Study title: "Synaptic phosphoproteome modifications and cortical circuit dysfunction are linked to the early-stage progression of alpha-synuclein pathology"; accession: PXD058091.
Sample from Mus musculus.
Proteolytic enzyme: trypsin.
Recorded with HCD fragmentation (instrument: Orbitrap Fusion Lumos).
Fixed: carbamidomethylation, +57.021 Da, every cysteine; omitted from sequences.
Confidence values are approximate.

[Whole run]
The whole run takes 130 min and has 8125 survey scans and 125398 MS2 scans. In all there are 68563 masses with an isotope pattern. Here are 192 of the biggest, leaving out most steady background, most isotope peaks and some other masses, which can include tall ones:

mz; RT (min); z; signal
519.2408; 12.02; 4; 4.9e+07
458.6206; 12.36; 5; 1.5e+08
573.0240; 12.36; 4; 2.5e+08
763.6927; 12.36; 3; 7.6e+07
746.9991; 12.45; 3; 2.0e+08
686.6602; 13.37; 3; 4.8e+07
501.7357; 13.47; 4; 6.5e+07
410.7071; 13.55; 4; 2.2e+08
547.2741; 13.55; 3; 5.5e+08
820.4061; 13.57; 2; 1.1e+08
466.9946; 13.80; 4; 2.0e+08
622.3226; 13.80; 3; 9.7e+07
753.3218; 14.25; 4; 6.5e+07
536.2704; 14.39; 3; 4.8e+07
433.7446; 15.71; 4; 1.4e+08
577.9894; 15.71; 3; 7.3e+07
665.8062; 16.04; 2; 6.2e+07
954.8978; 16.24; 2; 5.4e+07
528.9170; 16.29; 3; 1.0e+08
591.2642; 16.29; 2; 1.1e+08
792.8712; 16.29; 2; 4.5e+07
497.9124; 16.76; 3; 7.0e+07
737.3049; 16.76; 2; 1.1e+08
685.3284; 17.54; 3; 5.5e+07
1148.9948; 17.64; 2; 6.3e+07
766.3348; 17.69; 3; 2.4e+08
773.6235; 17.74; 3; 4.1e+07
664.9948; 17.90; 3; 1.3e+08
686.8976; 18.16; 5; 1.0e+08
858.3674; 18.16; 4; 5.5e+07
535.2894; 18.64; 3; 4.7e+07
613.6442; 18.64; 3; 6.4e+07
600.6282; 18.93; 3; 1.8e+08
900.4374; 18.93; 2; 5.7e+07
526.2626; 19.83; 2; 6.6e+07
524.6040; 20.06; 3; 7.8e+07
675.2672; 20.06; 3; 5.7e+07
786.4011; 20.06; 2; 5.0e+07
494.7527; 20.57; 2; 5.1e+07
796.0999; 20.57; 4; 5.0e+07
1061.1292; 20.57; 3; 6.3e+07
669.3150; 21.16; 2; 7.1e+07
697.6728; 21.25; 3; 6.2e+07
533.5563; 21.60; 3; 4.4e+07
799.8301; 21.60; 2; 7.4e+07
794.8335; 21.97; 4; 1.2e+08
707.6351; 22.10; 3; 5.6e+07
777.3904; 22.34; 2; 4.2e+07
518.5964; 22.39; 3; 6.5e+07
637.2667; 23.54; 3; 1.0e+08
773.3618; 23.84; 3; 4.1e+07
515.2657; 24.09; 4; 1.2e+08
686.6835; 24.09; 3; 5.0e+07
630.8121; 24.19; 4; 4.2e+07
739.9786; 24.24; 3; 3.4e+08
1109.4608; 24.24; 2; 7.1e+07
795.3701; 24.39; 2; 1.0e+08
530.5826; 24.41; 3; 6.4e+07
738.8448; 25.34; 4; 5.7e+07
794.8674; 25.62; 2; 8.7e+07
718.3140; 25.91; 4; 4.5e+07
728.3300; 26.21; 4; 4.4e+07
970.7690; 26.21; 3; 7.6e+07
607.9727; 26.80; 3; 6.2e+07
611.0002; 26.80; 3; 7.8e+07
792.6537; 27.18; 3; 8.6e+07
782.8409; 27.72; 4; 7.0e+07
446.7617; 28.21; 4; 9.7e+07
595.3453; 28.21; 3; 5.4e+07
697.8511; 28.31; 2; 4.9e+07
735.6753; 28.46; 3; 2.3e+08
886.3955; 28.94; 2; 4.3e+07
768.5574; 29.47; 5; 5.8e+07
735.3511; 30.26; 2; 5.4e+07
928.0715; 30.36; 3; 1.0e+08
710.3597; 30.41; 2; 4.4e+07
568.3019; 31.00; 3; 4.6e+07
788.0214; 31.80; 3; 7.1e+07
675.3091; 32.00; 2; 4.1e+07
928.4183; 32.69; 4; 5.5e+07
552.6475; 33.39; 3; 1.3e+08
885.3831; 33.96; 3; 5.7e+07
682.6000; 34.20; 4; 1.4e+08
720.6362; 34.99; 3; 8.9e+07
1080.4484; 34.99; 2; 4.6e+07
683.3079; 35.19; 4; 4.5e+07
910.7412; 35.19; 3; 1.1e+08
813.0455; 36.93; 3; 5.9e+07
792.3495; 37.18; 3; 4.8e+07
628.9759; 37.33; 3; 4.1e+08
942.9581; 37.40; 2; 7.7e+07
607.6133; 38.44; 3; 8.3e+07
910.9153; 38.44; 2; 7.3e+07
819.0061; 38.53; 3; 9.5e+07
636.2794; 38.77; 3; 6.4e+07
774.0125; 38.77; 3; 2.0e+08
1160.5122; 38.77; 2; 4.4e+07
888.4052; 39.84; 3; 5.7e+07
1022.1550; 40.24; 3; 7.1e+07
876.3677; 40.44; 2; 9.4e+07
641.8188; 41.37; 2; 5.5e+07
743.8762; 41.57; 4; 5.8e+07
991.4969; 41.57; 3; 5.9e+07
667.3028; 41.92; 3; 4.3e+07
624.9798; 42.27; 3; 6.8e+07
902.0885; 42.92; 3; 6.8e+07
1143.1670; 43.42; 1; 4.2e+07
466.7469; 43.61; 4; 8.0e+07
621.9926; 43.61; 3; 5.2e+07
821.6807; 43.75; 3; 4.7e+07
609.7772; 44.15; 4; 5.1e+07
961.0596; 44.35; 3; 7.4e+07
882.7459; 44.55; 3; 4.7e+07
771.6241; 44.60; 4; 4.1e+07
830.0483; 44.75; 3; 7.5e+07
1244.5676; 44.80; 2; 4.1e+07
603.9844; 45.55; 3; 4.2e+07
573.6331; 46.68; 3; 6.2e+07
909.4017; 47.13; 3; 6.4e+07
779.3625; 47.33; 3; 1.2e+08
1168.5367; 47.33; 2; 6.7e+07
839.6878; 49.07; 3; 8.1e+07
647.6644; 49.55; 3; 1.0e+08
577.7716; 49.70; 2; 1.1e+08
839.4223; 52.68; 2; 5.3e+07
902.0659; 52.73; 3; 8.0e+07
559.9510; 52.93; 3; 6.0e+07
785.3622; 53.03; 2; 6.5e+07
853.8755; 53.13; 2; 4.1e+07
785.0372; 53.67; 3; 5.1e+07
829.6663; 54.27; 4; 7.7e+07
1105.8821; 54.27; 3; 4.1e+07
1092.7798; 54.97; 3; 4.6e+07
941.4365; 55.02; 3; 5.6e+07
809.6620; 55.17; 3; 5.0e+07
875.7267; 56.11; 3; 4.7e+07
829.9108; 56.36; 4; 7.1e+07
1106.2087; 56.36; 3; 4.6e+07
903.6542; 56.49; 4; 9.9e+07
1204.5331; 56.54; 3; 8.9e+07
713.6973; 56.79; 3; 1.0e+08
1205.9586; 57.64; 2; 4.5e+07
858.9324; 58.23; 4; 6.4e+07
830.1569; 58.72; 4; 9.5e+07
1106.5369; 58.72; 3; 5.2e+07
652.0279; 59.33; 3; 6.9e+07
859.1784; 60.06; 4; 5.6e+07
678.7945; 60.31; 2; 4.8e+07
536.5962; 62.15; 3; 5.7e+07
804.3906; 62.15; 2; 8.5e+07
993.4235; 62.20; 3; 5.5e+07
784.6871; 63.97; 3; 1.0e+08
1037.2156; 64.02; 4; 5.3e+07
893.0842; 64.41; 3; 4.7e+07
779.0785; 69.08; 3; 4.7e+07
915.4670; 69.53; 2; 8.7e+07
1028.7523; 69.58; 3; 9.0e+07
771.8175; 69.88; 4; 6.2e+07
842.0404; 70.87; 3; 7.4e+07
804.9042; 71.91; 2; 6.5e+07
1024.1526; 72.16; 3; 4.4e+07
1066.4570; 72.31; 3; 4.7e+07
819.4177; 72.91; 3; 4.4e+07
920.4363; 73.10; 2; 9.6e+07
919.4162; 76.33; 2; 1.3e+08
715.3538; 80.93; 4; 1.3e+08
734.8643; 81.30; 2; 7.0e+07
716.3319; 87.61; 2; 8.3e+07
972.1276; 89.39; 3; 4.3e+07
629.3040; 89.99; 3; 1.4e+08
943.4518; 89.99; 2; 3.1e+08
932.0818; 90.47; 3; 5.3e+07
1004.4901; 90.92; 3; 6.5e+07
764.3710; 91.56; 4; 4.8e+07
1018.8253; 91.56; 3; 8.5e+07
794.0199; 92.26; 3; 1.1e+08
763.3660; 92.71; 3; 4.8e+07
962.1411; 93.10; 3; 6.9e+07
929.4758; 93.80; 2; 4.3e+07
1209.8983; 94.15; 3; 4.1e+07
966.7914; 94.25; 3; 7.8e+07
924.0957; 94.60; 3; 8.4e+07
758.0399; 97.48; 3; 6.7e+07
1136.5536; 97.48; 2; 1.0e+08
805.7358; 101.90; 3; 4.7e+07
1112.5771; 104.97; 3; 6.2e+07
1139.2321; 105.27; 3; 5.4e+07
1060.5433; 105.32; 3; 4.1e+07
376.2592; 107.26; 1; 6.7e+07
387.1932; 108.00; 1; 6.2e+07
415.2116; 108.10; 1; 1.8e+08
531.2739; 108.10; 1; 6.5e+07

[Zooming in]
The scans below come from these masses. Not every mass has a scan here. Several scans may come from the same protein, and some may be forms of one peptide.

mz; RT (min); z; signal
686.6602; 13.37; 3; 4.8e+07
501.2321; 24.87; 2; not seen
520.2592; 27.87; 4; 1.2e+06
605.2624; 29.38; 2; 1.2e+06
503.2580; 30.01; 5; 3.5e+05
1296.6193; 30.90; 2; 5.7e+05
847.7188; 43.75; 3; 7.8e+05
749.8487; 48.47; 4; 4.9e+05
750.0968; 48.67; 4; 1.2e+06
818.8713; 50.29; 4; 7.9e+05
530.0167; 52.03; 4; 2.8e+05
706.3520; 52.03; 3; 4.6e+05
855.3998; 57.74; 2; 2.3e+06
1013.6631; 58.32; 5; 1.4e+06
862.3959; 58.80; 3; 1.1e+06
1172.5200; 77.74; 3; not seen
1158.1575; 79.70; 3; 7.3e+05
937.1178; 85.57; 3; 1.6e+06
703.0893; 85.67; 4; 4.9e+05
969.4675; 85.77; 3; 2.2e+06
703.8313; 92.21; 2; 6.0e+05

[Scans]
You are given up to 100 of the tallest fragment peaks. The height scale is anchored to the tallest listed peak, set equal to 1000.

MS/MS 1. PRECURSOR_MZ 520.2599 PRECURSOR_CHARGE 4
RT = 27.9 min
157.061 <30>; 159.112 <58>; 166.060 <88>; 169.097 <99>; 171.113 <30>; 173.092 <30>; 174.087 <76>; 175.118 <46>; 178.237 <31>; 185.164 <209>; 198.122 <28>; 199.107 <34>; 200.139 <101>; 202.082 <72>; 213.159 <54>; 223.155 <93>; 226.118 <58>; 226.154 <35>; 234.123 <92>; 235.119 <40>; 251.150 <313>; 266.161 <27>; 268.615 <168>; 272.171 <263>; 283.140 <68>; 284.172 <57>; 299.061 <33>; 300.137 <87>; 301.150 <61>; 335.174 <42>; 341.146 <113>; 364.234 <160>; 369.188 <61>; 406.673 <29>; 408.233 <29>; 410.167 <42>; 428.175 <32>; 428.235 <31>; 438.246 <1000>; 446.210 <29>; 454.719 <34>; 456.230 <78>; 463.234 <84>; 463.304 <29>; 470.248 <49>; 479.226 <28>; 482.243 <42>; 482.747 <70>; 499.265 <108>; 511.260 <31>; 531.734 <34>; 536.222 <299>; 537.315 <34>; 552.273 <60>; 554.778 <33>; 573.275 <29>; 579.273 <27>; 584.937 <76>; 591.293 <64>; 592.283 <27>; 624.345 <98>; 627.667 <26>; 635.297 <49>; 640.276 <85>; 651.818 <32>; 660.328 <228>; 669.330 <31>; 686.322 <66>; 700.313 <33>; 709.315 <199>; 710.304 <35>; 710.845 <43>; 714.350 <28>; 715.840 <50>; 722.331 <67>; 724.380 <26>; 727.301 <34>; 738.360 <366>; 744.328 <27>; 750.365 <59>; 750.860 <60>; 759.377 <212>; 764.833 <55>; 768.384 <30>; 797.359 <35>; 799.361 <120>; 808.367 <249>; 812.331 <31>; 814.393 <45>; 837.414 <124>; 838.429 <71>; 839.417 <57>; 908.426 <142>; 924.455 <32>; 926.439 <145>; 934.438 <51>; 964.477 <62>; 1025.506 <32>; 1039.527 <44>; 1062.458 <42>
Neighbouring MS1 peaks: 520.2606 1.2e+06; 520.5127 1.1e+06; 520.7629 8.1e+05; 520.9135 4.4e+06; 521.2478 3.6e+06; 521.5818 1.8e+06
Peptide: VILHPTPNS[+79.9663]PKQSEWHK [high, 99%]
Annotated peaks:
185.16 a2+
213.16 b2+
266.16 y2-H2O+
284.17 y2+
364.23 int. ILH
428.24 b8-NH3++
463.23 y7-NH3++
463.30 b4+
470.25 y3+
511.26 y8-H2O++
554.78 y9-H3PO4++
584.94 y14+++
660.33 y16+++
686.32 y5+
700.31 y11-H2O++
709.32 y11++
710.85 y12-H3PO4++
759.38 y13-H3PO4++
797.36 y6-NH3+
799.36 y13-H2O++
808.37 y13++
814.39 y6+
924.46 y7-H2O+
1039.53 y8+
Probably co-isolated: NSVFQQGMK, charge 2, m/z 519.76; its peaks: b2+ 202.08, b3+ 301.15, y3+ 335.17, y5+ 591.29, y6+ 738.36

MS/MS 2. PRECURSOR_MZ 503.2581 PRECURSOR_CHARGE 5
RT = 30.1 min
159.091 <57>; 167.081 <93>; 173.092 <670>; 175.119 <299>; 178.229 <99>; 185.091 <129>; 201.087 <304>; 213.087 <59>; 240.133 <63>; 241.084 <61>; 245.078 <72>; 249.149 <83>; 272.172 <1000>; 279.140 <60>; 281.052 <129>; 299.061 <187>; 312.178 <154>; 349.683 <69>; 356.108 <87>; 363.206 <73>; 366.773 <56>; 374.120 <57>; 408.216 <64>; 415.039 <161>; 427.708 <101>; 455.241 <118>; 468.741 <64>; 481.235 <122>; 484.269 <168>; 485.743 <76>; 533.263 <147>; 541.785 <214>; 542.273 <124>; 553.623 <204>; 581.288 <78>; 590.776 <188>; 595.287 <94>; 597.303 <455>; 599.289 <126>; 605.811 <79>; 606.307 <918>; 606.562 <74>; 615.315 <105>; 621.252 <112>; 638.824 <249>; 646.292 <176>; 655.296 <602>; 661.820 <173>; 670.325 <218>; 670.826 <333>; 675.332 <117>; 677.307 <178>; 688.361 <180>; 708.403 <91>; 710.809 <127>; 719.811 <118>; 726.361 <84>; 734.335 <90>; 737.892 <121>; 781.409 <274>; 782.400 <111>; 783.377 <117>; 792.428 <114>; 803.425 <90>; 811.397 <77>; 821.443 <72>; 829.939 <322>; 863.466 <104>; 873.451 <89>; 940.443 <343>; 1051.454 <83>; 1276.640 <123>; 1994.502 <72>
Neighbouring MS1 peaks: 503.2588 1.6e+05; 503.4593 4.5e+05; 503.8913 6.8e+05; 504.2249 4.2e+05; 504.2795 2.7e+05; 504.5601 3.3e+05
Peptide: AGGGRPSSPSPSVVSEKEKEELER [fairly high, 90%]
Annotated peaks:
175.12 y1+
427.71 b10++
553.62 y14+++
638.82 y10++
670.33 b8+
675.33 y5+
688.36 y11++
737.89 y12++
781.41 y13++
782.40 b17-NH3++
803.43 y6+
829.94 y14++
873.45 y15++
1276.64 y10+

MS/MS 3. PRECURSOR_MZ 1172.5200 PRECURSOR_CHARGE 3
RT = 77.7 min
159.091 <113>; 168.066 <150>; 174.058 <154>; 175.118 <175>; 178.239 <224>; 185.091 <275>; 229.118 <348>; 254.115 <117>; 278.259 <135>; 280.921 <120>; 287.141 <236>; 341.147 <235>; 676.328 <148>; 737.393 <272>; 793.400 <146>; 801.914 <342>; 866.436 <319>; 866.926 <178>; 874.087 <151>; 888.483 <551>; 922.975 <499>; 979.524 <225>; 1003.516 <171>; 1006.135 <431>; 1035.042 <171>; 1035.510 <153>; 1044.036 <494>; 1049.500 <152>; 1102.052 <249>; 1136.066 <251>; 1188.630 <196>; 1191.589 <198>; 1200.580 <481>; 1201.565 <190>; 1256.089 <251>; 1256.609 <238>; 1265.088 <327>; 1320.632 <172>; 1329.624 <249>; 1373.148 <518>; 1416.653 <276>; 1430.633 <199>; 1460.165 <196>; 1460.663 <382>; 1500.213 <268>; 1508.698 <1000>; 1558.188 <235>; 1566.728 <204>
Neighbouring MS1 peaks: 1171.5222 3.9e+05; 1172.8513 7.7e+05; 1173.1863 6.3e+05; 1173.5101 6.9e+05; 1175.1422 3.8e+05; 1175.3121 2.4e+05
Peptide: [+42.0106]-MLDPSSSEEES[+79.9663]DEILEEERGKDVLGSAASGAR [high, 99%]
Annotated peaks:
174.06 b1+
175.12 y1+
185.09 int. PS
229.12 int. LD
287.14 b2+
676.33 y8+
737.39 y15++
793.40 y16-NH3++
801.91 y16++
866.44 y17++
888.48 y10+
922.98 y18++
979.52 y19++
1003.52 y11+
1035.04 y20-H2O++
1035.51 y20-NH3++
1044.04 y20++
1136.07 y22-H3PO4++
1188.63 y13+
1200.58 y23-H3PO4++
1265.09 y24-H3PO4++
1329.62 y25-H3PO4++
1373.15 y26-H3PO4++
1416.65 y27-H3PO4++
1460.17 y28-H3PO4++
1460.66 y28-H3PO4++ iso1
1508.70 y29-H3PO4++
1558.19 b29-H3PO4++

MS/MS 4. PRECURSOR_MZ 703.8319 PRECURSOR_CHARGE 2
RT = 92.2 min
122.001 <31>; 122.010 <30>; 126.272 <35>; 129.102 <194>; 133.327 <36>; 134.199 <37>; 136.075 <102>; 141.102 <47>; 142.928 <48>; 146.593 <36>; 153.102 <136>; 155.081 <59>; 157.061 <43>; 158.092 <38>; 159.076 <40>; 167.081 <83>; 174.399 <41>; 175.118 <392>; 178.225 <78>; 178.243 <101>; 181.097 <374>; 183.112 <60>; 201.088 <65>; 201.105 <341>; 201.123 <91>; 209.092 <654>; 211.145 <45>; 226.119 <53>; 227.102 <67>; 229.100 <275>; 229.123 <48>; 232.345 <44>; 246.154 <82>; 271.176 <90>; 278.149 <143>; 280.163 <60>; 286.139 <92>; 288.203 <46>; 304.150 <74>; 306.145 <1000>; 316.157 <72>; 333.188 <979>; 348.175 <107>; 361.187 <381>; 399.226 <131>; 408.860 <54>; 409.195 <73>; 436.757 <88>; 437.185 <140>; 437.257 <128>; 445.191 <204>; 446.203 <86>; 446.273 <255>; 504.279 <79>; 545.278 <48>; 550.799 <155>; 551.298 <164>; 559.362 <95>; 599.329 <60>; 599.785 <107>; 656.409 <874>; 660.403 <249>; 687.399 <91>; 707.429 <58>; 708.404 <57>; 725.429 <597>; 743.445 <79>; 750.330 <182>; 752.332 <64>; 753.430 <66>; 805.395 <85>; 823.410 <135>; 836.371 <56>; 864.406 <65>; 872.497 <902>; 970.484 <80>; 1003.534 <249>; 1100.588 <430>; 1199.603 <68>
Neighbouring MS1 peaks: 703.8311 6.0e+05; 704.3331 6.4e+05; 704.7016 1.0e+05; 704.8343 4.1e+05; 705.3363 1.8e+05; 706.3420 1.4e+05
Peptide: [-17.0265]-QPPMFS[+79.9663]PLISAR [high, 99%]
Annotated peaks:
158.09 y1-NH3+
159.08 int. SA
175.12 y1+
181.10 a2+
183.11 int. IS-H2O
201.11 int. PM-CO
201.12 int. IS
209.09 b2+
211.15 int. PL
229.10 int. PM
246.15 y2+
278.15 a3+
306.15 b3+
316.16 y3-NH3+
333.19 y3+
436.76 y8-H3PO4++
437.19 b4+
446.27 y4+
550.80 y10-H3PO4++
551.30 y10-H3PO4++ iso1
559.36 y5+
599.33 y11-H3PO4++
599.79 y10++
656.41 y6+
725.43 y7-H3PO4+
750.33 b7-H3PO4+
805.40 y7-H2O+
823.41 y7+
872.50 y8-H3PO4+
970.48 y8+
1003.53 y9-H3PO4+
1100.59 y10-H3PO4+

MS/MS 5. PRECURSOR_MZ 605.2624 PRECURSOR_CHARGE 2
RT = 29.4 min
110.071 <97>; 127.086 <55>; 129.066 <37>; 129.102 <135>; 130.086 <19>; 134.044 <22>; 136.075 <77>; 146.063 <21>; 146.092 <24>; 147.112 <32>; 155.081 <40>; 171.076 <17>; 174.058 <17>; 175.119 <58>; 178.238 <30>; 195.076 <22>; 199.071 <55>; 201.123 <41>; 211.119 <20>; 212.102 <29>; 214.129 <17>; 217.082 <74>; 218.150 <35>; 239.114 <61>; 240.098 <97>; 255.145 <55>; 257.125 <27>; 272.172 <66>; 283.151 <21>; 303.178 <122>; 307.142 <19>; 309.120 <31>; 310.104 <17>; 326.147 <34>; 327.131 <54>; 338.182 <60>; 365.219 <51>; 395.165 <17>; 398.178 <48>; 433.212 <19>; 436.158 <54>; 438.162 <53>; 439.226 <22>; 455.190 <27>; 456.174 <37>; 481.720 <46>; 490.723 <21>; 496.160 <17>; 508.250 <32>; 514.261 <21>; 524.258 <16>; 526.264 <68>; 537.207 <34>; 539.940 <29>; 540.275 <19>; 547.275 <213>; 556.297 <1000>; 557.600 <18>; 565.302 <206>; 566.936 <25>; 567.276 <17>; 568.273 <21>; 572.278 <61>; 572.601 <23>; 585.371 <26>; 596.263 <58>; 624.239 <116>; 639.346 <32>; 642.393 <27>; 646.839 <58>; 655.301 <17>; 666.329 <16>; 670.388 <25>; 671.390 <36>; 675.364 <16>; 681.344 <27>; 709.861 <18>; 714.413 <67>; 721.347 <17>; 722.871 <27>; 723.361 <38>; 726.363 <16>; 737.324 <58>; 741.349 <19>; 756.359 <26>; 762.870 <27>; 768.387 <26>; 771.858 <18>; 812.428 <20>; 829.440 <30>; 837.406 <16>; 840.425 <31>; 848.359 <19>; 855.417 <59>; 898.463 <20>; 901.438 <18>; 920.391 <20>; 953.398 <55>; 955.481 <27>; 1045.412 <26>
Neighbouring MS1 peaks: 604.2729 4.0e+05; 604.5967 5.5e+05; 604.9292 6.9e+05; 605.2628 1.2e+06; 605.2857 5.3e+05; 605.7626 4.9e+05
Peptide: QQSEISTHS[+79.9663]I [high, 98%]
Annotated peaks:
110.07 H immonium
201.12 y2-H3PO4+
239.11 b2-H2O+
240.10 b2-NH3+
257.13 b2+
326.15 b3-H2O+
327.13 b3-NH3+
338.18 y3-H3PO4+
436.16 y3+
439.23 y4-H3PO4+
455.19 b4-H2O+
456.17 b4-NH3+
490.72 b9-H3PO4++
526.26 y5-H3PO4+
537.21 y4+
568.27 b5-H2O+
624.24 y5+
639.35 y6-H3PO4+
655.30 b6-H2O+
737.32 y6+
756.36 b7-H2O+
768.39 y7-H3PO4+
848.36 y7-H2O+
855.42 y8-H3PO4+
953.40 y8+

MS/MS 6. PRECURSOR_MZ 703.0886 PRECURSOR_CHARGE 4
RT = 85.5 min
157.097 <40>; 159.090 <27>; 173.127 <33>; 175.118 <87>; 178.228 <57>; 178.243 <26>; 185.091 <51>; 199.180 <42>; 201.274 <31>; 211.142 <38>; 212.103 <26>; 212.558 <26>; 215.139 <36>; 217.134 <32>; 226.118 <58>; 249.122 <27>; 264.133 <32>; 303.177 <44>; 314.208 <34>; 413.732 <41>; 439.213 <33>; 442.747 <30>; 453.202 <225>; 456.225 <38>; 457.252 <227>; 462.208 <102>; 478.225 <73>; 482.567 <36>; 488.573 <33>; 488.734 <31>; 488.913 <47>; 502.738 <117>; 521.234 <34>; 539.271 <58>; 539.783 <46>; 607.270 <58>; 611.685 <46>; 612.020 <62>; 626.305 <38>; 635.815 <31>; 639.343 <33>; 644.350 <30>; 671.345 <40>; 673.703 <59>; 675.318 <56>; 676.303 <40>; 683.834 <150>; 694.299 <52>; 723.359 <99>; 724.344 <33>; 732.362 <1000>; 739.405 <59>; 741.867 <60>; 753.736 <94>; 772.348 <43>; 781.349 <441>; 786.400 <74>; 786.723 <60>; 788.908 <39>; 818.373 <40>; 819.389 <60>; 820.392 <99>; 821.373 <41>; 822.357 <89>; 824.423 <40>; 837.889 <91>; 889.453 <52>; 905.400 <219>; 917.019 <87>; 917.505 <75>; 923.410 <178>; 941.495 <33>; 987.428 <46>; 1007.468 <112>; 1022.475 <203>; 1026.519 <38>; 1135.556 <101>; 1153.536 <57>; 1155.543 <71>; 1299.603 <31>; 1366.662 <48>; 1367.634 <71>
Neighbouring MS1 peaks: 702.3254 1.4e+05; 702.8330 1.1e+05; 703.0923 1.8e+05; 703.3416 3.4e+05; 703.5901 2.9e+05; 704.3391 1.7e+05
Peptide: PPPGEESQTVILPPGWHSYLS[+79.9663]PQGR [fairly high, 90%]; else PPPGEESQTVILPPGWHS[+79.9663]YLSPQGR [very low, 10%]
The peaks do not settle the modification site.
Annotated peaks for the first candidate:
159.09 W immonium
175.12 y1+
211.14 int. LP
226.12 int. PQ
314.21 int. TVI
457.25 y4+
478.23 b5+
521.23 y13+++
607.27 b6+
683.83 y12-H3PO4++
694.30 b7+
732.36 y13-H3PO4++
772.35 y13-H2O++
781.35 y13++
788.91 y14-H3PO4++
822.36 b8+
837.89 y14++
889.45 y8-H3PO4+
905.40 b9-H2O+
923.41 b9+
987.43 y8+
1022.48 b10+
1026.52 y9-H3PO4+
1135.56 b11+
1299.60 y23-NH3++
1366.66 y12-H3PO4+

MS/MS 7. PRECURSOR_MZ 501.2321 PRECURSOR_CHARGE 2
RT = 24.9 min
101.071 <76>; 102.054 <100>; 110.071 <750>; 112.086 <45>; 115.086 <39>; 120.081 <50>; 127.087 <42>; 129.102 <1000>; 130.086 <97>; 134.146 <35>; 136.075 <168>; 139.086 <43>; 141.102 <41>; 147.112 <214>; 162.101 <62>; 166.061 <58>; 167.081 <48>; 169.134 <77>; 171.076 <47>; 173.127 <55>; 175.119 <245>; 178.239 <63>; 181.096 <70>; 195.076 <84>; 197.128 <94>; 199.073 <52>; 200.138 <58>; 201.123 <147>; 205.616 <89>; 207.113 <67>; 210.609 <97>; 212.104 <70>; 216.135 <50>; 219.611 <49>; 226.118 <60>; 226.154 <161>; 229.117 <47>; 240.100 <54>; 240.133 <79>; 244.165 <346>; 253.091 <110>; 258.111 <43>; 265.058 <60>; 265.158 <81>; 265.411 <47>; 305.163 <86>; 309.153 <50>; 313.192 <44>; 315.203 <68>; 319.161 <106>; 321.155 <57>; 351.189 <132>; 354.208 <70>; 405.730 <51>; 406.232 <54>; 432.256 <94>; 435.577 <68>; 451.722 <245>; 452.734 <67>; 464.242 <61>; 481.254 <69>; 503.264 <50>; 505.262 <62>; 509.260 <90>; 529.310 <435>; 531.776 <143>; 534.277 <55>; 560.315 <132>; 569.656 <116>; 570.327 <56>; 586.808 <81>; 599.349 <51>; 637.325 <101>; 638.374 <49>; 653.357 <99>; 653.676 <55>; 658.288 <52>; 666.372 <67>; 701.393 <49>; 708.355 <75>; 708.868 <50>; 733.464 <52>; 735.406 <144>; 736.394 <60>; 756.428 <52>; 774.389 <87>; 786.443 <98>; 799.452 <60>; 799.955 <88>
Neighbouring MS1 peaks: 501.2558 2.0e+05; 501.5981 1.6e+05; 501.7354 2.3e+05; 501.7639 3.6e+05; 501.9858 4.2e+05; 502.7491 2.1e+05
Peptide: no peptide assigned

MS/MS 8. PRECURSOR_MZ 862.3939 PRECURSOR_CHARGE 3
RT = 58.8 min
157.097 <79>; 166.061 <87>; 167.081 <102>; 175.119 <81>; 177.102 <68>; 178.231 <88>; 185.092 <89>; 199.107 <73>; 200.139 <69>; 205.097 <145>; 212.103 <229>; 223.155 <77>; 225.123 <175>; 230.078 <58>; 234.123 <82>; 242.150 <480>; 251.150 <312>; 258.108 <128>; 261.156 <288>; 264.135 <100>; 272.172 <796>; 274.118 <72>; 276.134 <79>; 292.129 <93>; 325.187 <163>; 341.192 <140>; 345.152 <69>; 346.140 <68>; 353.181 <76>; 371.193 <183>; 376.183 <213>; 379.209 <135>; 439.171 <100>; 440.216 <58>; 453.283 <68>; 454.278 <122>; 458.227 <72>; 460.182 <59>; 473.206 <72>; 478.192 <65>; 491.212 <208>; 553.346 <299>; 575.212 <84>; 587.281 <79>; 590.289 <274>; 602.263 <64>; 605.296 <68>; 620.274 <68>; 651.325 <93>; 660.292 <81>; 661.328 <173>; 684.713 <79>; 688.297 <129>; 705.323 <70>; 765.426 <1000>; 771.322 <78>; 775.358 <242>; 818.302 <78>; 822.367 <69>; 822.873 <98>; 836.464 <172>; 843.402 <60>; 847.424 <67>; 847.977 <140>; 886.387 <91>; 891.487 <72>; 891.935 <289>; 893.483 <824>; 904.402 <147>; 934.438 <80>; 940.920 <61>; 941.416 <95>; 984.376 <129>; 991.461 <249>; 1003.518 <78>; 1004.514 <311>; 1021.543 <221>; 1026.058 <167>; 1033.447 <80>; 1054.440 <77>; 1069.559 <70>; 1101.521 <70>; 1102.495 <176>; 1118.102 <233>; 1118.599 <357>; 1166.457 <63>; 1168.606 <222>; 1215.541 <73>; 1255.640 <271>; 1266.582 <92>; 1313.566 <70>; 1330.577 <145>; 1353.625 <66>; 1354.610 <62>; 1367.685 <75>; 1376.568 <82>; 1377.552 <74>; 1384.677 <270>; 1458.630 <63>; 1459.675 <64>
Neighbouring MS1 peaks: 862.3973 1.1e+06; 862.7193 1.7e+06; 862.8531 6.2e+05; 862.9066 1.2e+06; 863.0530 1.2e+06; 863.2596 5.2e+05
Peptide: FGSADN[+0.9840]IAHLKDPM[+15.9949]EDGPPEEAAR picked at isotope +1 [low, 60%]; else FGSADNIAHLKDPM[+15.9949]EDGPPEEAAR picked at isotope +2 [very low, 25%]
Either deamidation, or the instrument picked a heavier isotope.
Annotated peaks for the first candidate:
175.12 y1+
177.10 a2+
205.10 b2+
264.14 a3+
274.12 b3-H2O+
292.13 b3+
345.15 b4-H2O+
376.18 y7-H2O++
460.18 b5-H2O+
478.19 b5+
575.21 b6-H2O+
688.30 b7-H2O+
822.37 b15++
822.87 b15++ iso1
904.40 y16++
941.42 y9+
1102.50 y20-H2O++

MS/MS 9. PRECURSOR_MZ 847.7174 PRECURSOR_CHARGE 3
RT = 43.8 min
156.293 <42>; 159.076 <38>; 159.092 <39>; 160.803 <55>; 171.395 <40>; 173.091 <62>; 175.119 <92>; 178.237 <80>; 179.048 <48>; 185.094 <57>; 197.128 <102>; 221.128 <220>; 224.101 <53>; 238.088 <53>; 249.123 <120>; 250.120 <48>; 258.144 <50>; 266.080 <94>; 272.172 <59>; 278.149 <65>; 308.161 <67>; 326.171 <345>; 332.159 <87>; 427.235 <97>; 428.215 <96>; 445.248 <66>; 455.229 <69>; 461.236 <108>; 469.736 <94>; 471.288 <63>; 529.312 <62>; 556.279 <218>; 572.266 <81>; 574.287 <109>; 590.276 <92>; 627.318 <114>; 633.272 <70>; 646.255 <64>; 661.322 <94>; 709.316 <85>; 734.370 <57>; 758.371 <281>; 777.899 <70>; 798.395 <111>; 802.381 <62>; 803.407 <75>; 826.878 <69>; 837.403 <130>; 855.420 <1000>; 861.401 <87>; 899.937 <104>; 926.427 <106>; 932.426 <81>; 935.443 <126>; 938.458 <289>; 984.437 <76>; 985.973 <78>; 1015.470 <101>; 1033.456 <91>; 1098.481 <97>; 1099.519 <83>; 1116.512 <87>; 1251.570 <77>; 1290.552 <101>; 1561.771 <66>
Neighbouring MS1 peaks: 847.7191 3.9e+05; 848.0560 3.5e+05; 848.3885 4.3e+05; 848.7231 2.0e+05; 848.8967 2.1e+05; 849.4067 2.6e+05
Peptide: [-17.0265]-QLTFTAEDSGKESKT[+79.9663]PPAEGQEK [fairly high, 95%]
Annotated peaks:
173.09 int. TA
197.13 a2+
221.13 int. TF-CO
249.12 int. TF
258.14 y2-H2O+
308.16 b3-H2O+
326.17 b3+
428.22 y8++
455.23 b4-H2O+
461.24 y4+
469.74 y9-H3PO4++
556.28 b5-H2O+
572.27 y5-H2O+
574.29 b5+
590.28 y5+
627.32 b6-H2O+
661.32 y6+
734.37 y14-H3PO4++
758.37 y7+
777.90 y15-H3PO4++
826.88 y15++
837.40 y8-H2O+
855.42 y8+
899.94 y17-H3PO4++
935.44 y18-H3PO4++
938.46 y9-H3PO4+
984.44 y18++
985.97 y19-H3PO4++
1033.46 b10+
1251.57 y11+

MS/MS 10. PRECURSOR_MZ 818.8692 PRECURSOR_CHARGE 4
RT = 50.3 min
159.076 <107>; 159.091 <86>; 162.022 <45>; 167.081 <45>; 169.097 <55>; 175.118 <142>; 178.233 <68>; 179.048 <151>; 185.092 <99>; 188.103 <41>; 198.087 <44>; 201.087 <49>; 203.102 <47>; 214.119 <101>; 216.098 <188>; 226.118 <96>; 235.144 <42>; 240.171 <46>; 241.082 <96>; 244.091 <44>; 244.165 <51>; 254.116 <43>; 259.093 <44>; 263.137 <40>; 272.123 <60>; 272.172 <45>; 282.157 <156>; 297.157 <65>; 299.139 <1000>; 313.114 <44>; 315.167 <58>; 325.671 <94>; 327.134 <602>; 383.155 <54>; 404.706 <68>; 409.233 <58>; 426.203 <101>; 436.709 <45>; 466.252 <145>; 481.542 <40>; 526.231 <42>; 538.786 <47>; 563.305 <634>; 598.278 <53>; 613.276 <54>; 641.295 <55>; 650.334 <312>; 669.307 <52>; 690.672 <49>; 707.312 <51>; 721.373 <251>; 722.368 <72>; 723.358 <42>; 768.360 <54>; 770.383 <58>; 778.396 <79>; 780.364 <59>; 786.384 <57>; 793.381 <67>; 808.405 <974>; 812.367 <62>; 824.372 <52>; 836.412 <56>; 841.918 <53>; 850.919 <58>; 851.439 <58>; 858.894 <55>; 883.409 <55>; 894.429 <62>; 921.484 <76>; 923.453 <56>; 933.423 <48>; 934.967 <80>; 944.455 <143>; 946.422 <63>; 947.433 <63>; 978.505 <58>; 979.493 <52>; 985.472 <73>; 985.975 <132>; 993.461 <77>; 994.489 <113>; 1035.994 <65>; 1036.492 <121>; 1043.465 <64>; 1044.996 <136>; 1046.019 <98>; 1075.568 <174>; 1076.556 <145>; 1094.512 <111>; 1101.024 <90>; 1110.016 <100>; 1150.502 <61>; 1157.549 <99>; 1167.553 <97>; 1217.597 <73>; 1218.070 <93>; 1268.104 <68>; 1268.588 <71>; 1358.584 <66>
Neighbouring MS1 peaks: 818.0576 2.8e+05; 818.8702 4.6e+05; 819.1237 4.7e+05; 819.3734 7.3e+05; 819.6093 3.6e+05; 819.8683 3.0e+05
Peptide: YYVNTTTNETTWERPSSS[+79.9663]PGISASPGPHR [low, 60%]; else YYVNTTTNETTWERPSS[+79.9663]SPGISASPGPHR [very low, 20%]; else YYVNTTTNETTWERPS[+79.9663]SSPGISASPGPHR [very low, 15%]
The peaks do not settle the modification site.
Annotated peaks for the first candidate:
159.08 int. SA
159.09 W immonium
167.08 int. PS-H2O
175.12 y1+
185.09 int. PS
188.10 int. NT-CO
198.09 int. NT-H2O
203.10 int. TT
214.12 int. VN
216.10 int. NT
235.14 int. YV-CO
244.09 int. NE
263.14 int. YV
272.12 int. PSS
282.16 y5++
297.16 int. VNT-H2O
299.14 a2+
315.17 int. VNT
325.67 y6++
327.13 b2+
404.71 y8++
409.23 y3+
426.20 b3+
466.25 y4+
563.31 y5+
613.28 y12-NH3++
641.30 b5+
650.33 y6+
721.37 y7+
808.41 y8+
850.92 y17-H3PO4++
921.48 y9+
978.51 y10+
994.49 y19-H3PO4++
1043.47 y19++
1045.00 y20-H3PO4++
1075.57 y11+
1358.58 y25-NH3++

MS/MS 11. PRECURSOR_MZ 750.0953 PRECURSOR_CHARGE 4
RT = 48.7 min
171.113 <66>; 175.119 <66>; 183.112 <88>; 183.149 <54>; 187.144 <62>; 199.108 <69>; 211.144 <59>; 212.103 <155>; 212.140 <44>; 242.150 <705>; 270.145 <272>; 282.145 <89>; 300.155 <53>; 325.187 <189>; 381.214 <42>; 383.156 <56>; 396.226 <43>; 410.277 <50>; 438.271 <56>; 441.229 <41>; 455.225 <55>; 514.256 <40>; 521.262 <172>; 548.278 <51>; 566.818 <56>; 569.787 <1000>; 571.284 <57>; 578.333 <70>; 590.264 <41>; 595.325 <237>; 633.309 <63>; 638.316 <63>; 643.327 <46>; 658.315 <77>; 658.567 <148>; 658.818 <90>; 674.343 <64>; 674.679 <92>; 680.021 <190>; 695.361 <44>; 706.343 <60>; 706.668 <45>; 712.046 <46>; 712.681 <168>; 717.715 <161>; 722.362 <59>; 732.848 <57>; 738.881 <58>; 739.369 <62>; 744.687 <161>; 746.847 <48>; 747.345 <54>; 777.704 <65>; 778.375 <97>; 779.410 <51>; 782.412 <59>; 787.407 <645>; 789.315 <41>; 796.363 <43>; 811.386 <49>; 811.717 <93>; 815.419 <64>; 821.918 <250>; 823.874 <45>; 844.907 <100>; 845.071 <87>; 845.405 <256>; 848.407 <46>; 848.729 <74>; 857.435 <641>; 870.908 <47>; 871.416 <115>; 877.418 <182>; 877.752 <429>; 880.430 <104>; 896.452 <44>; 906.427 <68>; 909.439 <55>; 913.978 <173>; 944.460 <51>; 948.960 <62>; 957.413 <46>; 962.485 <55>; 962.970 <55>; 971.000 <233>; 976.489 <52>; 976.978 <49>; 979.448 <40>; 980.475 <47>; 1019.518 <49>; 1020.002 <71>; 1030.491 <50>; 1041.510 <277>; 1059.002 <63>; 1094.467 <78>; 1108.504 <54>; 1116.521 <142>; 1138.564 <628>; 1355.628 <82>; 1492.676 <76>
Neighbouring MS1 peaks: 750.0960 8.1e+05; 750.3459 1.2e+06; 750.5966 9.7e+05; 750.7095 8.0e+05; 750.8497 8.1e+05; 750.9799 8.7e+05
Peptide: S[+79.9663]SLPTTVN[+0.9840]GYHASGTPAHPPETAHMSLR [fairly high, 85%]
Annotated peaks:
175.12 y1+
270.15 b3-H3PO4+
282.15 int. PTT-H2O
300.16 int. PTT
521.26 y9++
569.79 y10++
638.32 y11++
643.33 y5+
658.32 y25++++
658.57 y25++++ iso1
658.82 y25++++ iso2
706.34 y20+++
722.36 y13++
744.69 y21+++
777.70 y22+++
811.39 y23+++
811.72 y23+++ iso1
815.42 y7+
844.91 y16++
845.07 y24+++
845.41 y24+++ iso1
871.42 y17-H2O++
877.42 y25+++
877.75 y25+++ iso1
880.43 y17++
944.46 y8+
948.96 y18++
1030.49 y19++
1041.51 y9+
1059.00 y20++
1116.52 y21++
1138.56 y10+
1355.63 b14-H3PO4+

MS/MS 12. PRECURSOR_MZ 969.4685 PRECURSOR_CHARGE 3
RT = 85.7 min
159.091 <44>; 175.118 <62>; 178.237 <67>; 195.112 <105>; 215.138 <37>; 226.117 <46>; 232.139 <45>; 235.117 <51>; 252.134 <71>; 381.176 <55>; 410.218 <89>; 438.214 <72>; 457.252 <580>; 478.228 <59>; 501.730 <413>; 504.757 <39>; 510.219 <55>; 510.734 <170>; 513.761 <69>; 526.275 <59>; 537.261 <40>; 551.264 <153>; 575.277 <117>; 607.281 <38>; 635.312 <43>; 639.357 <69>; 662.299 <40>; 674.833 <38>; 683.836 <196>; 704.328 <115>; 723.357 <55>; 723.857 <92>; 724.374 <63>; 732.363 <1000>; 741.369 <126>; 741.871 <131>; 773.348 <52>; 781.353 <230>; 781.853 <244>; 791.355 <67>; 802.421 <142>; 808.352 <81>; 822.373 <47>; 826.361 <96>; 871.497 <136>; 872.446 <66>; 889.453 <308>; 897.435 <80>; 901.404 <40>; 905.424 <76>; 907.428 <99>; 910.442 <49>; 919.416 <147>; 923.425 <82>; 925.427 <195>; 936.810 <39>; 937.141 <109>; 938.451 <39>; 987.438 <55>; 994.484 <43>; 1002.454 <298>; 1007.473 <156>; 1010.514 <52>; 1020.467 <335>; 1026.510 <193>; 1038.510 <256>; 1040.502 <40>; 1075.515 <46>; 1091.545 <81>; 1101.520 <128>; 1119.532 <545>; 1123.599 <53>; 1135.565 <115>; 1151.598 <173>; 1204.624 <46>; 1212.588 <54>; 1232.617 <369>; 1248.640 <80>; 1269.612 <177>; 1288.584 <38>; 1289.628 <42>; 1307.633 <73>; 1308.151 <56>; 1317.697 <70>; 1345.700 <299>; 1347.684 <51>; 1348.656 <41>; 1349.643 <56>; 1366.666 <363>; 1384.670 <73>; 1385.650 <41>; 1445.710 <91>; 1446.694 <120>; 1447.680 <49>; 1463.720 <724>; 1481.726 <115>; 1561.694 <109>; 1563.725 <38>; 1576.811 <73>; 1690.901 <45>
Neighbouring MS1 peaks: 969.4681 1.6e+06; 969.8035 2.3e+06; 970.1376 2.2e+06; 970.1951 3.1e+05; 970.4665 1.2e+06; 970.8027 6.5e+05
Relative to scan 6, the neutral mass is about 97.06 Da heavier. Recurring here: that scan's y1+, y4+, y8+ and y13++. Moved by the same mass: that scan's b5+ to 575.28 (b6+ here), b6+ to 704.33 (b7+ here), b7+ to 791.36 (b8+ here), b8+ to 919.42 (b9+ here), b9+ to 1020.47 (b10+ here).
Peptide: PPPPGEESQTVILPPGWHSYLS[+79.9663]PQGR [high, 99%]
Annotated peaks:
159.09 W immonium
175.12 y1+
195.11 b2+
226.12 int. PQ
232.14 y2+
252.13 int. PPG
381.18 int. PPGE
438.21 int. PPGW
457.25 y4+
478.23 int. PPPGE
510.22 int. PPGEE
513.76 y9-H3PO4++
526.28 y5-H3PO4+
575.28 b6+
635.31 y11-H3PO4++
639.36 y6-H3PO4+
683.84 y12-H3PO4++
704.33 b7+
732.36 y13-H3PO4++
773.35 b8-H2O+
781.35 y13++
781.85 y13++ iso1
791.36 b8+
802.42 y7-H3PO4+
889.45 y8-H3PO4+
901.40 b9-H2O+
919.42 b9+
936.81 precursor-H3PO4+++
937.14 precursor-H3PO4+++ iso1
987.44 y8+
994.48 y17++
1002.45 b10-H2O+
1020.47 b10+
1026.51 y9-H3PO4+
1101.52 b11-H2O+
1119.53 b11+
1204.62 a12+
1212.59 y10-H3PO4+
1232.62 b12+
1269.61 y11-H3PO4+
1307.63 y24-H3PO4++
1317.70 a13+
1345.70 b13+
1366.67 b25++
1463.72 y13-H3PO4+
1561.69 y13+
1576.81 y14-H3PO4+

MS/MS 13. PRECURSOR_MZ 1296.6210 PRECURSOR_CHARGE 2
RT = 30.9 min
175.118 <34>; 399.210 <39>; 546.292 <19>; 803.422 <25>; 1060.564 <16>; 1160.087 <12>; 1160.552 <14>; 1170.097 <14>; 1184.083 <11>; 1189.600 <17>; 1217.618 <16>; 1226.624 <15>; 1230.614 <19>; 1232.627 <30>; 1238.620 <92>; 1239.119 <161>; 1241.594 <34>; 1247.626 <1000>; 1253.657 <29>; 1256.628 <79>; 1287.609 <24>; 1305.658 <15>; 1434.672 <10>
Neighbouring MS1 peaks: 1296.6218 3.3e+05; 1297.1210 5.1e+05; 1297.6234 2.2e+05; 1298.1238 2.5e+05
Peptide: AGGGRPSSPS[+79.9663]PSVVSEKEKEELER [very low, 30%]; else AGGGRPSS[+79.9663]PSPSVVSEKEKEELER [very low, 30%]; else AGGGRPS[+79.9663]SPSPSVVSEKEKEELER [very low, 10%]; else AGGGRPSSPSPSVVS[+79.9663]EKEKEELER [very low, 10%]
The peaks do not settle the modification site.
Annotated peaks for the first candidate:
175.12 y1+
399.21 b5+
546.29 y4+
803.42 y6+
1060.56 y8+
1160.55 b23-H3PO4++
1189.60 y9+
1247.63 precursor-H3PO4++
1287.61 precursor-H2O++
1305.66 b15-H3PO4+
1434.67 b16-H3PO4+

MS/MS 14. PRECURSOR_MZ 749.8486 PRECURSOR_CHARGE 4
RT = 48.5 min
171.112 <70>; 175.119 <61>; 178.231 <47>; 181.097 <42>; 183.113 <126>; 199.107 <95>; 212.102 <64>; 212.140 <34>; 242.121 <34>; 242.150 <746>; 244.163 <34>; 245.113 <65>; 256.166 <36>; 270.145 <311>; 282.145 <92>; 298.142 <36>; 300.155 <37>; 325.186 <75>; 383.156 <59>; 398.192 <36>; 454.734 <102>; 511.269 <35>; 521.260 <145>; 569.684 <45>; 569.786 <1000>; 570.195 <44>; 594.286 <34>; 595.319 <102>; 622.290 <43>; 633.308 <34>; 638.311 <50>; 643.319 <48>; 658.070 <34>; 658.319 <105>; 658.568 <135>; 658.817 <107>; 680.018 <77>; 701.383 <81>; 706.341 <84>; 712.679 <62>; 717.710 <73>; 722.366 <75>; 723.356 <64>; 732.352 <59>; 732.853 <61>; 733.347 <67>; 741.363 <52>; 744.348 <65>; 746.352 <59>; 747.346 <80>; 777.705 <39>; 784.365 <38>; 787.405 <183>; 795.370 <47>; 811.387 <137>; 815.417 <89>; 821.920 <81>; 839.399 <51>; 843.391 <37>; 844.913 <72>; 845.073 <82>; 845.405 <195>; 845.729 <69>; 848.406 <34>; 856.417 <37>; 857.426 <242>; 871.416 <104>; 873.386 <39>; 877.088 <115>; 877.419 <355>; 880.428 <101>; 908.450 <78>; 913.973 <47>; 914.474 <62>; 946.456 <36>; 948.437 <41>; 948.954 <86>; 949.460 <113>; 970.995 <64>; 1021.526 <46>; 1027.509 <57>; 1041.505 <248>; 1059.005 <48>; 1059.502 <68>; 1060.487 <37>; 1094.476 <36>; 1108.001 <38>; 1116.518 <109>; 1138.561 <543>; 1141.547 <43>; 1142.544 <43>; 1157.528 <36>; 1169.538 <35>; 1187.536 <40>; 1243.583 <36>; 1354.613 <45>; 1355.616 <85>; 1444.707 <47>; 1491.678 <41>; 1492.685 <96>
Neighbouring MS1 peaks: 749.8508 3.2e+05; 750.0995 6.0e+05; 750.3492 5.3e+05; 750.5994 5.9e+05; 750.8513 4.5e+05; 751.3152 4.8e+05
Peptide: S[+79.9663]SLPTTVNGYHASGTPAHPPETAHMSLR [low, 40%]; else SS[+79.9663]LPTTVNGYHASGTPAHPPETAHMSLR [very low, 30%]; else SSLPTT[+79.9663]VNGYHASGTPAHPPETAHMSLR [very low, 10%]; else SSLPT[+79.9663]TVNGYHASGTPAHPPETAHMSLR [very low, 5%]
The peaks do not settle the modification site.
Annotated peaks for the first candidate:
175.12 y1+
270.15 b3-H3PO4+
282.15 int. PTT-H2O
300.16 int. PTT
521.26 y9++
569.79 y10++
638.31 y11++
658.07 y25++++
658.32 y25++++ iso1
658.57 y25++++ iso2
658.82 y25++++ iso3
706.34 y20+++
722.37 y13++
744.35 y21+++
815.42 y7+
844.91 y16++
871.42 y17-H2O++
877.09 y25+++
880.43 y17++
948.95 y18++
949.46 y18++ iso1
1041.51 y9+
1059.01 y20++
1059.50 y20++ iso1
1138.56 y10+
1354.61 b14-H3PO4+

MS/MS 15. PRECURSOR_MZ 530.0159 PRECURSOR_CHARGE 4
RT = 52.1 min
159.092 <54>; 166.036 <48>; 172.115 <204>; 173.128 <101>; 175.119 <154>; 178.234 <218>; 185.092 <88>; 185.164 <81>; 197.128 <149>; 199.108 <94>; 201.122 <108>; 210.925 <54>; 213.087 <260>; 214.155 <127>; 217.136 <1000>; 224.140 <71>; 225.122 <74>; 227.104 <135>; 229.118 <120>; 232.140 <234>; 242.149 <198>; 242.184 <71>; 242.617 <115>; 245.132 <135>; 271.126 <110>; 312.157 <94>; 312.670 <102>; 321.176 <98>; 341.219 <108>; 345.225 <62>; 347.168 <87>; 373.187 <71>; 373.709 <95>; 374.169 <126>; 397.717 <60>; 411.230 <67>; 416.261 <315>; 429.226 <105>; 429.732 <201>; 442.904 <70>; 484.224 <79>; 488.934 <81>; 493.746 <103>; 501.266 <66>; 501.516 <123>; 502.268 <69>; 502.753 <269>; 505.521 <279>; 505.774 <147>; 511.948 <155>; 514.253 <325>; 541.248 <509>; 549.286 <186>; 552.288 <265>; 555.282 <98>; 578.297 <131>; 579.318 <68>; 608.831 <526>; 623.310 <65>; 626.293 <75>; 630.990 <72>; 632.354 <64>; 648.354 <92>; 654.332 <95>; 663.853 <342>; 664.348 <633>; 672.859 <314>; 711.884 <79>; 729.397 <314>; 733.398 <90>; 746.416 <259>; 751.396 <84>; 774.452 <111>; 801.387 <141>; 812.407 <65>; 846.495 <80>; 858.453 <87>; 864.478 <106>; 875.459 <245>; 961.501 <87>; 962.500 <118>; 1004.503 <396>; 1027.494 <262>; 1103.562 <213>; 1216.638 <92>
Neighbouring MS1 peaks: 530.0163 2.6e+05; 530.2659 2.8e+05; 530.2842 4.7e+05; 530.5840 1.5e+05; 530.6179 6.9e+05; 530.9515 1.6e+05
Peptide: KLDES[+79.9663]PVLKPEFIGHDGR [high, 99%]
Annotated peaks:
175.12 y1+
232.14 y2+
242.18 b2+
242.62 y4++
271.13 y5++
347.17 y3+
374.17 int. PEF
484.22 y4+
488.93 y13+++
502.27 int. KPEF
505.52 precursor-H3PO4++++
505.77 precursor-H3PO4++++ iso1
514.25 y9++
541.25 y5+
555.28 b5-H3PO4+
578.30 y10++
654.33 y6+
751.40 b7-H3PO4+
801.39 y7+
864.48 b8-H3PO4+
1027.49 y9+
Probably co-isolated: MLQLVEESKDAGIR, charge 3, m/z 530.28; its peaks: b2+ 245.13, y3+ 345.23, b3+ 373.19, y4+ 416.26, y7+ 746.42, y8+ 875.46, y9+ 1004.50, y10+ 1103.56

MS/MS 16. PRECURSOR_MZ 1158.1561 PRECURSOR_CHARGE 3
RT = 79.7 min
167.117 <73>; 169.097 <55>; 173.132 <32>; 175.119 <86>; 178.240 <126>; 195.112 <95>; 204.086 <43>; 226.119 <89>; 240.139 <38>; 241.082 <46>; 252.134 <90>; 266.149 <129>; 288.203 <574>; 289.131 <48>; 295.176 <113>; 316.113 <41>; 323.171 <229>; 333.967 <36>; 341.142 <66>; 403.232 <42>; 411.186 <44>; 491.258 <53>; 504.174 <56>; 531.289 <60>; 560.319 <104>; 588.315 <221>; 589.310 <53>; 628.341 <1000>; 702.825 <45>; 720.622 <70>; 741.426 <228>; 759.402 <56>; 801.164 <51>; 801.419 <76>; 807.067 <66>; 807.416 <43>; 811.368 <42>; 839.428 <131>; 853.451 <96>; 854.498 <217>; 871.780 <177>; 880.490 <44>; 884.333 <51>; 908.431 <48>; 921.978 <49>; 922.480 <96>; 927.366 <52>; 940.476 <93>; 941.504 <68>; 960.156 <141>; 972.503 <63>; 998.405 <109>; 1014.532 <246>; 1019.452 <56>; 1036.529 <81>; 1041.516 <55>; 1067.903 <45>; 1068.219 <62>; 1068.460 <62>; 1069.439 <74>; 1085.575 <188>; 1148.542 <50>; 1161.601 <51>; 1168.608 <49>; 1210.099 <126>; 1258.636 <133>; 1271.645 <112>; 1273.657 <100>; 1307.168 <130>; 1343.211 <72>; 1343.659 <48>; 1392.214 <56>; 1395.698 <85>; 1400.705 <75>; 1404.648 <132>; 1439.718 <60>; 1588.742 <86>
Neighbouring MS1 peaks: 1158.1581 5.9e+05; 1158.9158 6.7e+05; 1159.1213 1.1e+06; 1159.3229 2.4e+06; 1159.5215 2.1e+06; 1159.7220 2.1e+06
Peptide: CKS[+79.9663]DELQQQQGEEDGAGMEDAACLLPGADLR picked at isotope +1 [fairly high, 85%]
Annotated peaks:
175.12 y1+
226.12 int. PGA
266.15 y5++
288.20 y2+
289.13 b2+
316.11 int. GEE
403.23 y3+
531.29 y5+
628.34 y6+
741.43 y7+
854.50 y8+
1014.53 y9+
1085.58 y10+
1271.65 y12+
1400.71 y13+
1588.74 y15+

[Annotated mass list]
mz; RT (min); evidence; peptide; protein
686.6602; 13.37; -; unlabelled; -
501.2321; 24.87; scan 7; unlabelled; -
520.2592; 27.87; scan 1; VILHPTPNS[+79.9663]PKQSEWHK; Cadps
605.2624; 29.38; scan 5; QQSEISTHS[+79.9663]I; Rasa3
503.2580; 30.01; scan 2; AGGGRPSSPSPSVVSEKEKEELER; Cadps
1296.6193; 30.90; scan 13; AGGGRPSSPS[+79.9663]PSVVSEKEKEELER (only a guess); Cadps, if the peptide is right
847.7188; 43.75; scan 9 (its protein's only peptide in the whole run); [-17.0265]-QLTFTAEDSGKESKT[+79.9663]PPAEGQEK; Tsnax (rests on one peptide)
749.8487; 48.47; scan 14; S[+79.9663]SLPTTVNGYHASGTPAHPPETAHMSLR (site uncertain); Gas7
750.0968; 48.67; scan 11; S[+79.9663]SLPTTVN[+0.9840]GYHASGTPAHPPETAHMSLR; Gas7
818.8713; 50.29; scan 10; YYVNTTTNETTWERPSSS[+79.9663]PGISASPGPHR (site uncertain); Gas7
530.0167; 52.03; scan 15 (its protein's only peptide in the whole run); KLDES[+79.9663]PVLKPEFIGHDGR; Setd2 (rests on one peptide)
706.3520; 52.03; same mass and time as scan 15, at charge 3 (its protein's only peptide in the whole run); KLDES[+79.9663]PVLKPEFIGHDGR; Setd2 (rests on one peptide)
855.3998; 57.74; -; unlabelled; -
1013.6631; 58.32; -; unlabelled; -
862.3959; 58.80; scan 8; FGSADN[+0.9840]IAHLKDPM[+15.9949]EDGPPEEAAR picked at isotope +1 (uncertain); Tmcc2
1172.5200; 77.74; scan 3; [+42.0106]-MLDPSSSEEES[+79.9663]DEILEEERGKDVLGSAASGAR; Cadps
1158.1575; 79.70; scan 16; CKS[+79.9663]DELQQQQGEEDGAGMEDAACLLPGADLR picked at isotope +1; Tmcc2
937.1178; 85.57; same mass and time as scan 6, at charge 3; PPPGEESQTVILPPGWHSYLS[+79.9663]PQGR (site uncertain); Gas7
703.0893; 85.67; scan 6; PPPGEESQTVILPPGWHSYLS[+79.9663]PQGR (site uncertain); Gas7
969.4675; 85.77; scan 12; PPPPGEESQTVILPPGWHSYLS[+79.9663]PQGR; Gas7
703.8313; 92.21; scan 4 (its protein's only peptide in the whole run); [-17.0265]-QPPMFS[+79.9663]PLISAR; Itsn2 (rests on one peptide)

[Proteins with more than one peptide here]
- Scans 1, 2 and 3: 3 peptides of Calcium-dependent secretion activator 1 (Cadps, Q80TJ1). These scans cover residues 1-32, 82-105 and 478-494 of its 1355 residues. Scan 13 may belong here too.
- Scans 6, 10, 11, 12 and 14: 4 peptides of Growth arrest-specific protein 7 (Gas7, F6QB26). These scans cover residues 67-92 and 94-150 of its 476 residues.
- Scans 8 and 16: 2 peptides of Transmembrane and coiled-coil domains protein 2 (Tmcc2, Q80W04). These scans cover residues 4-34 and 433-456 of its 706 residues.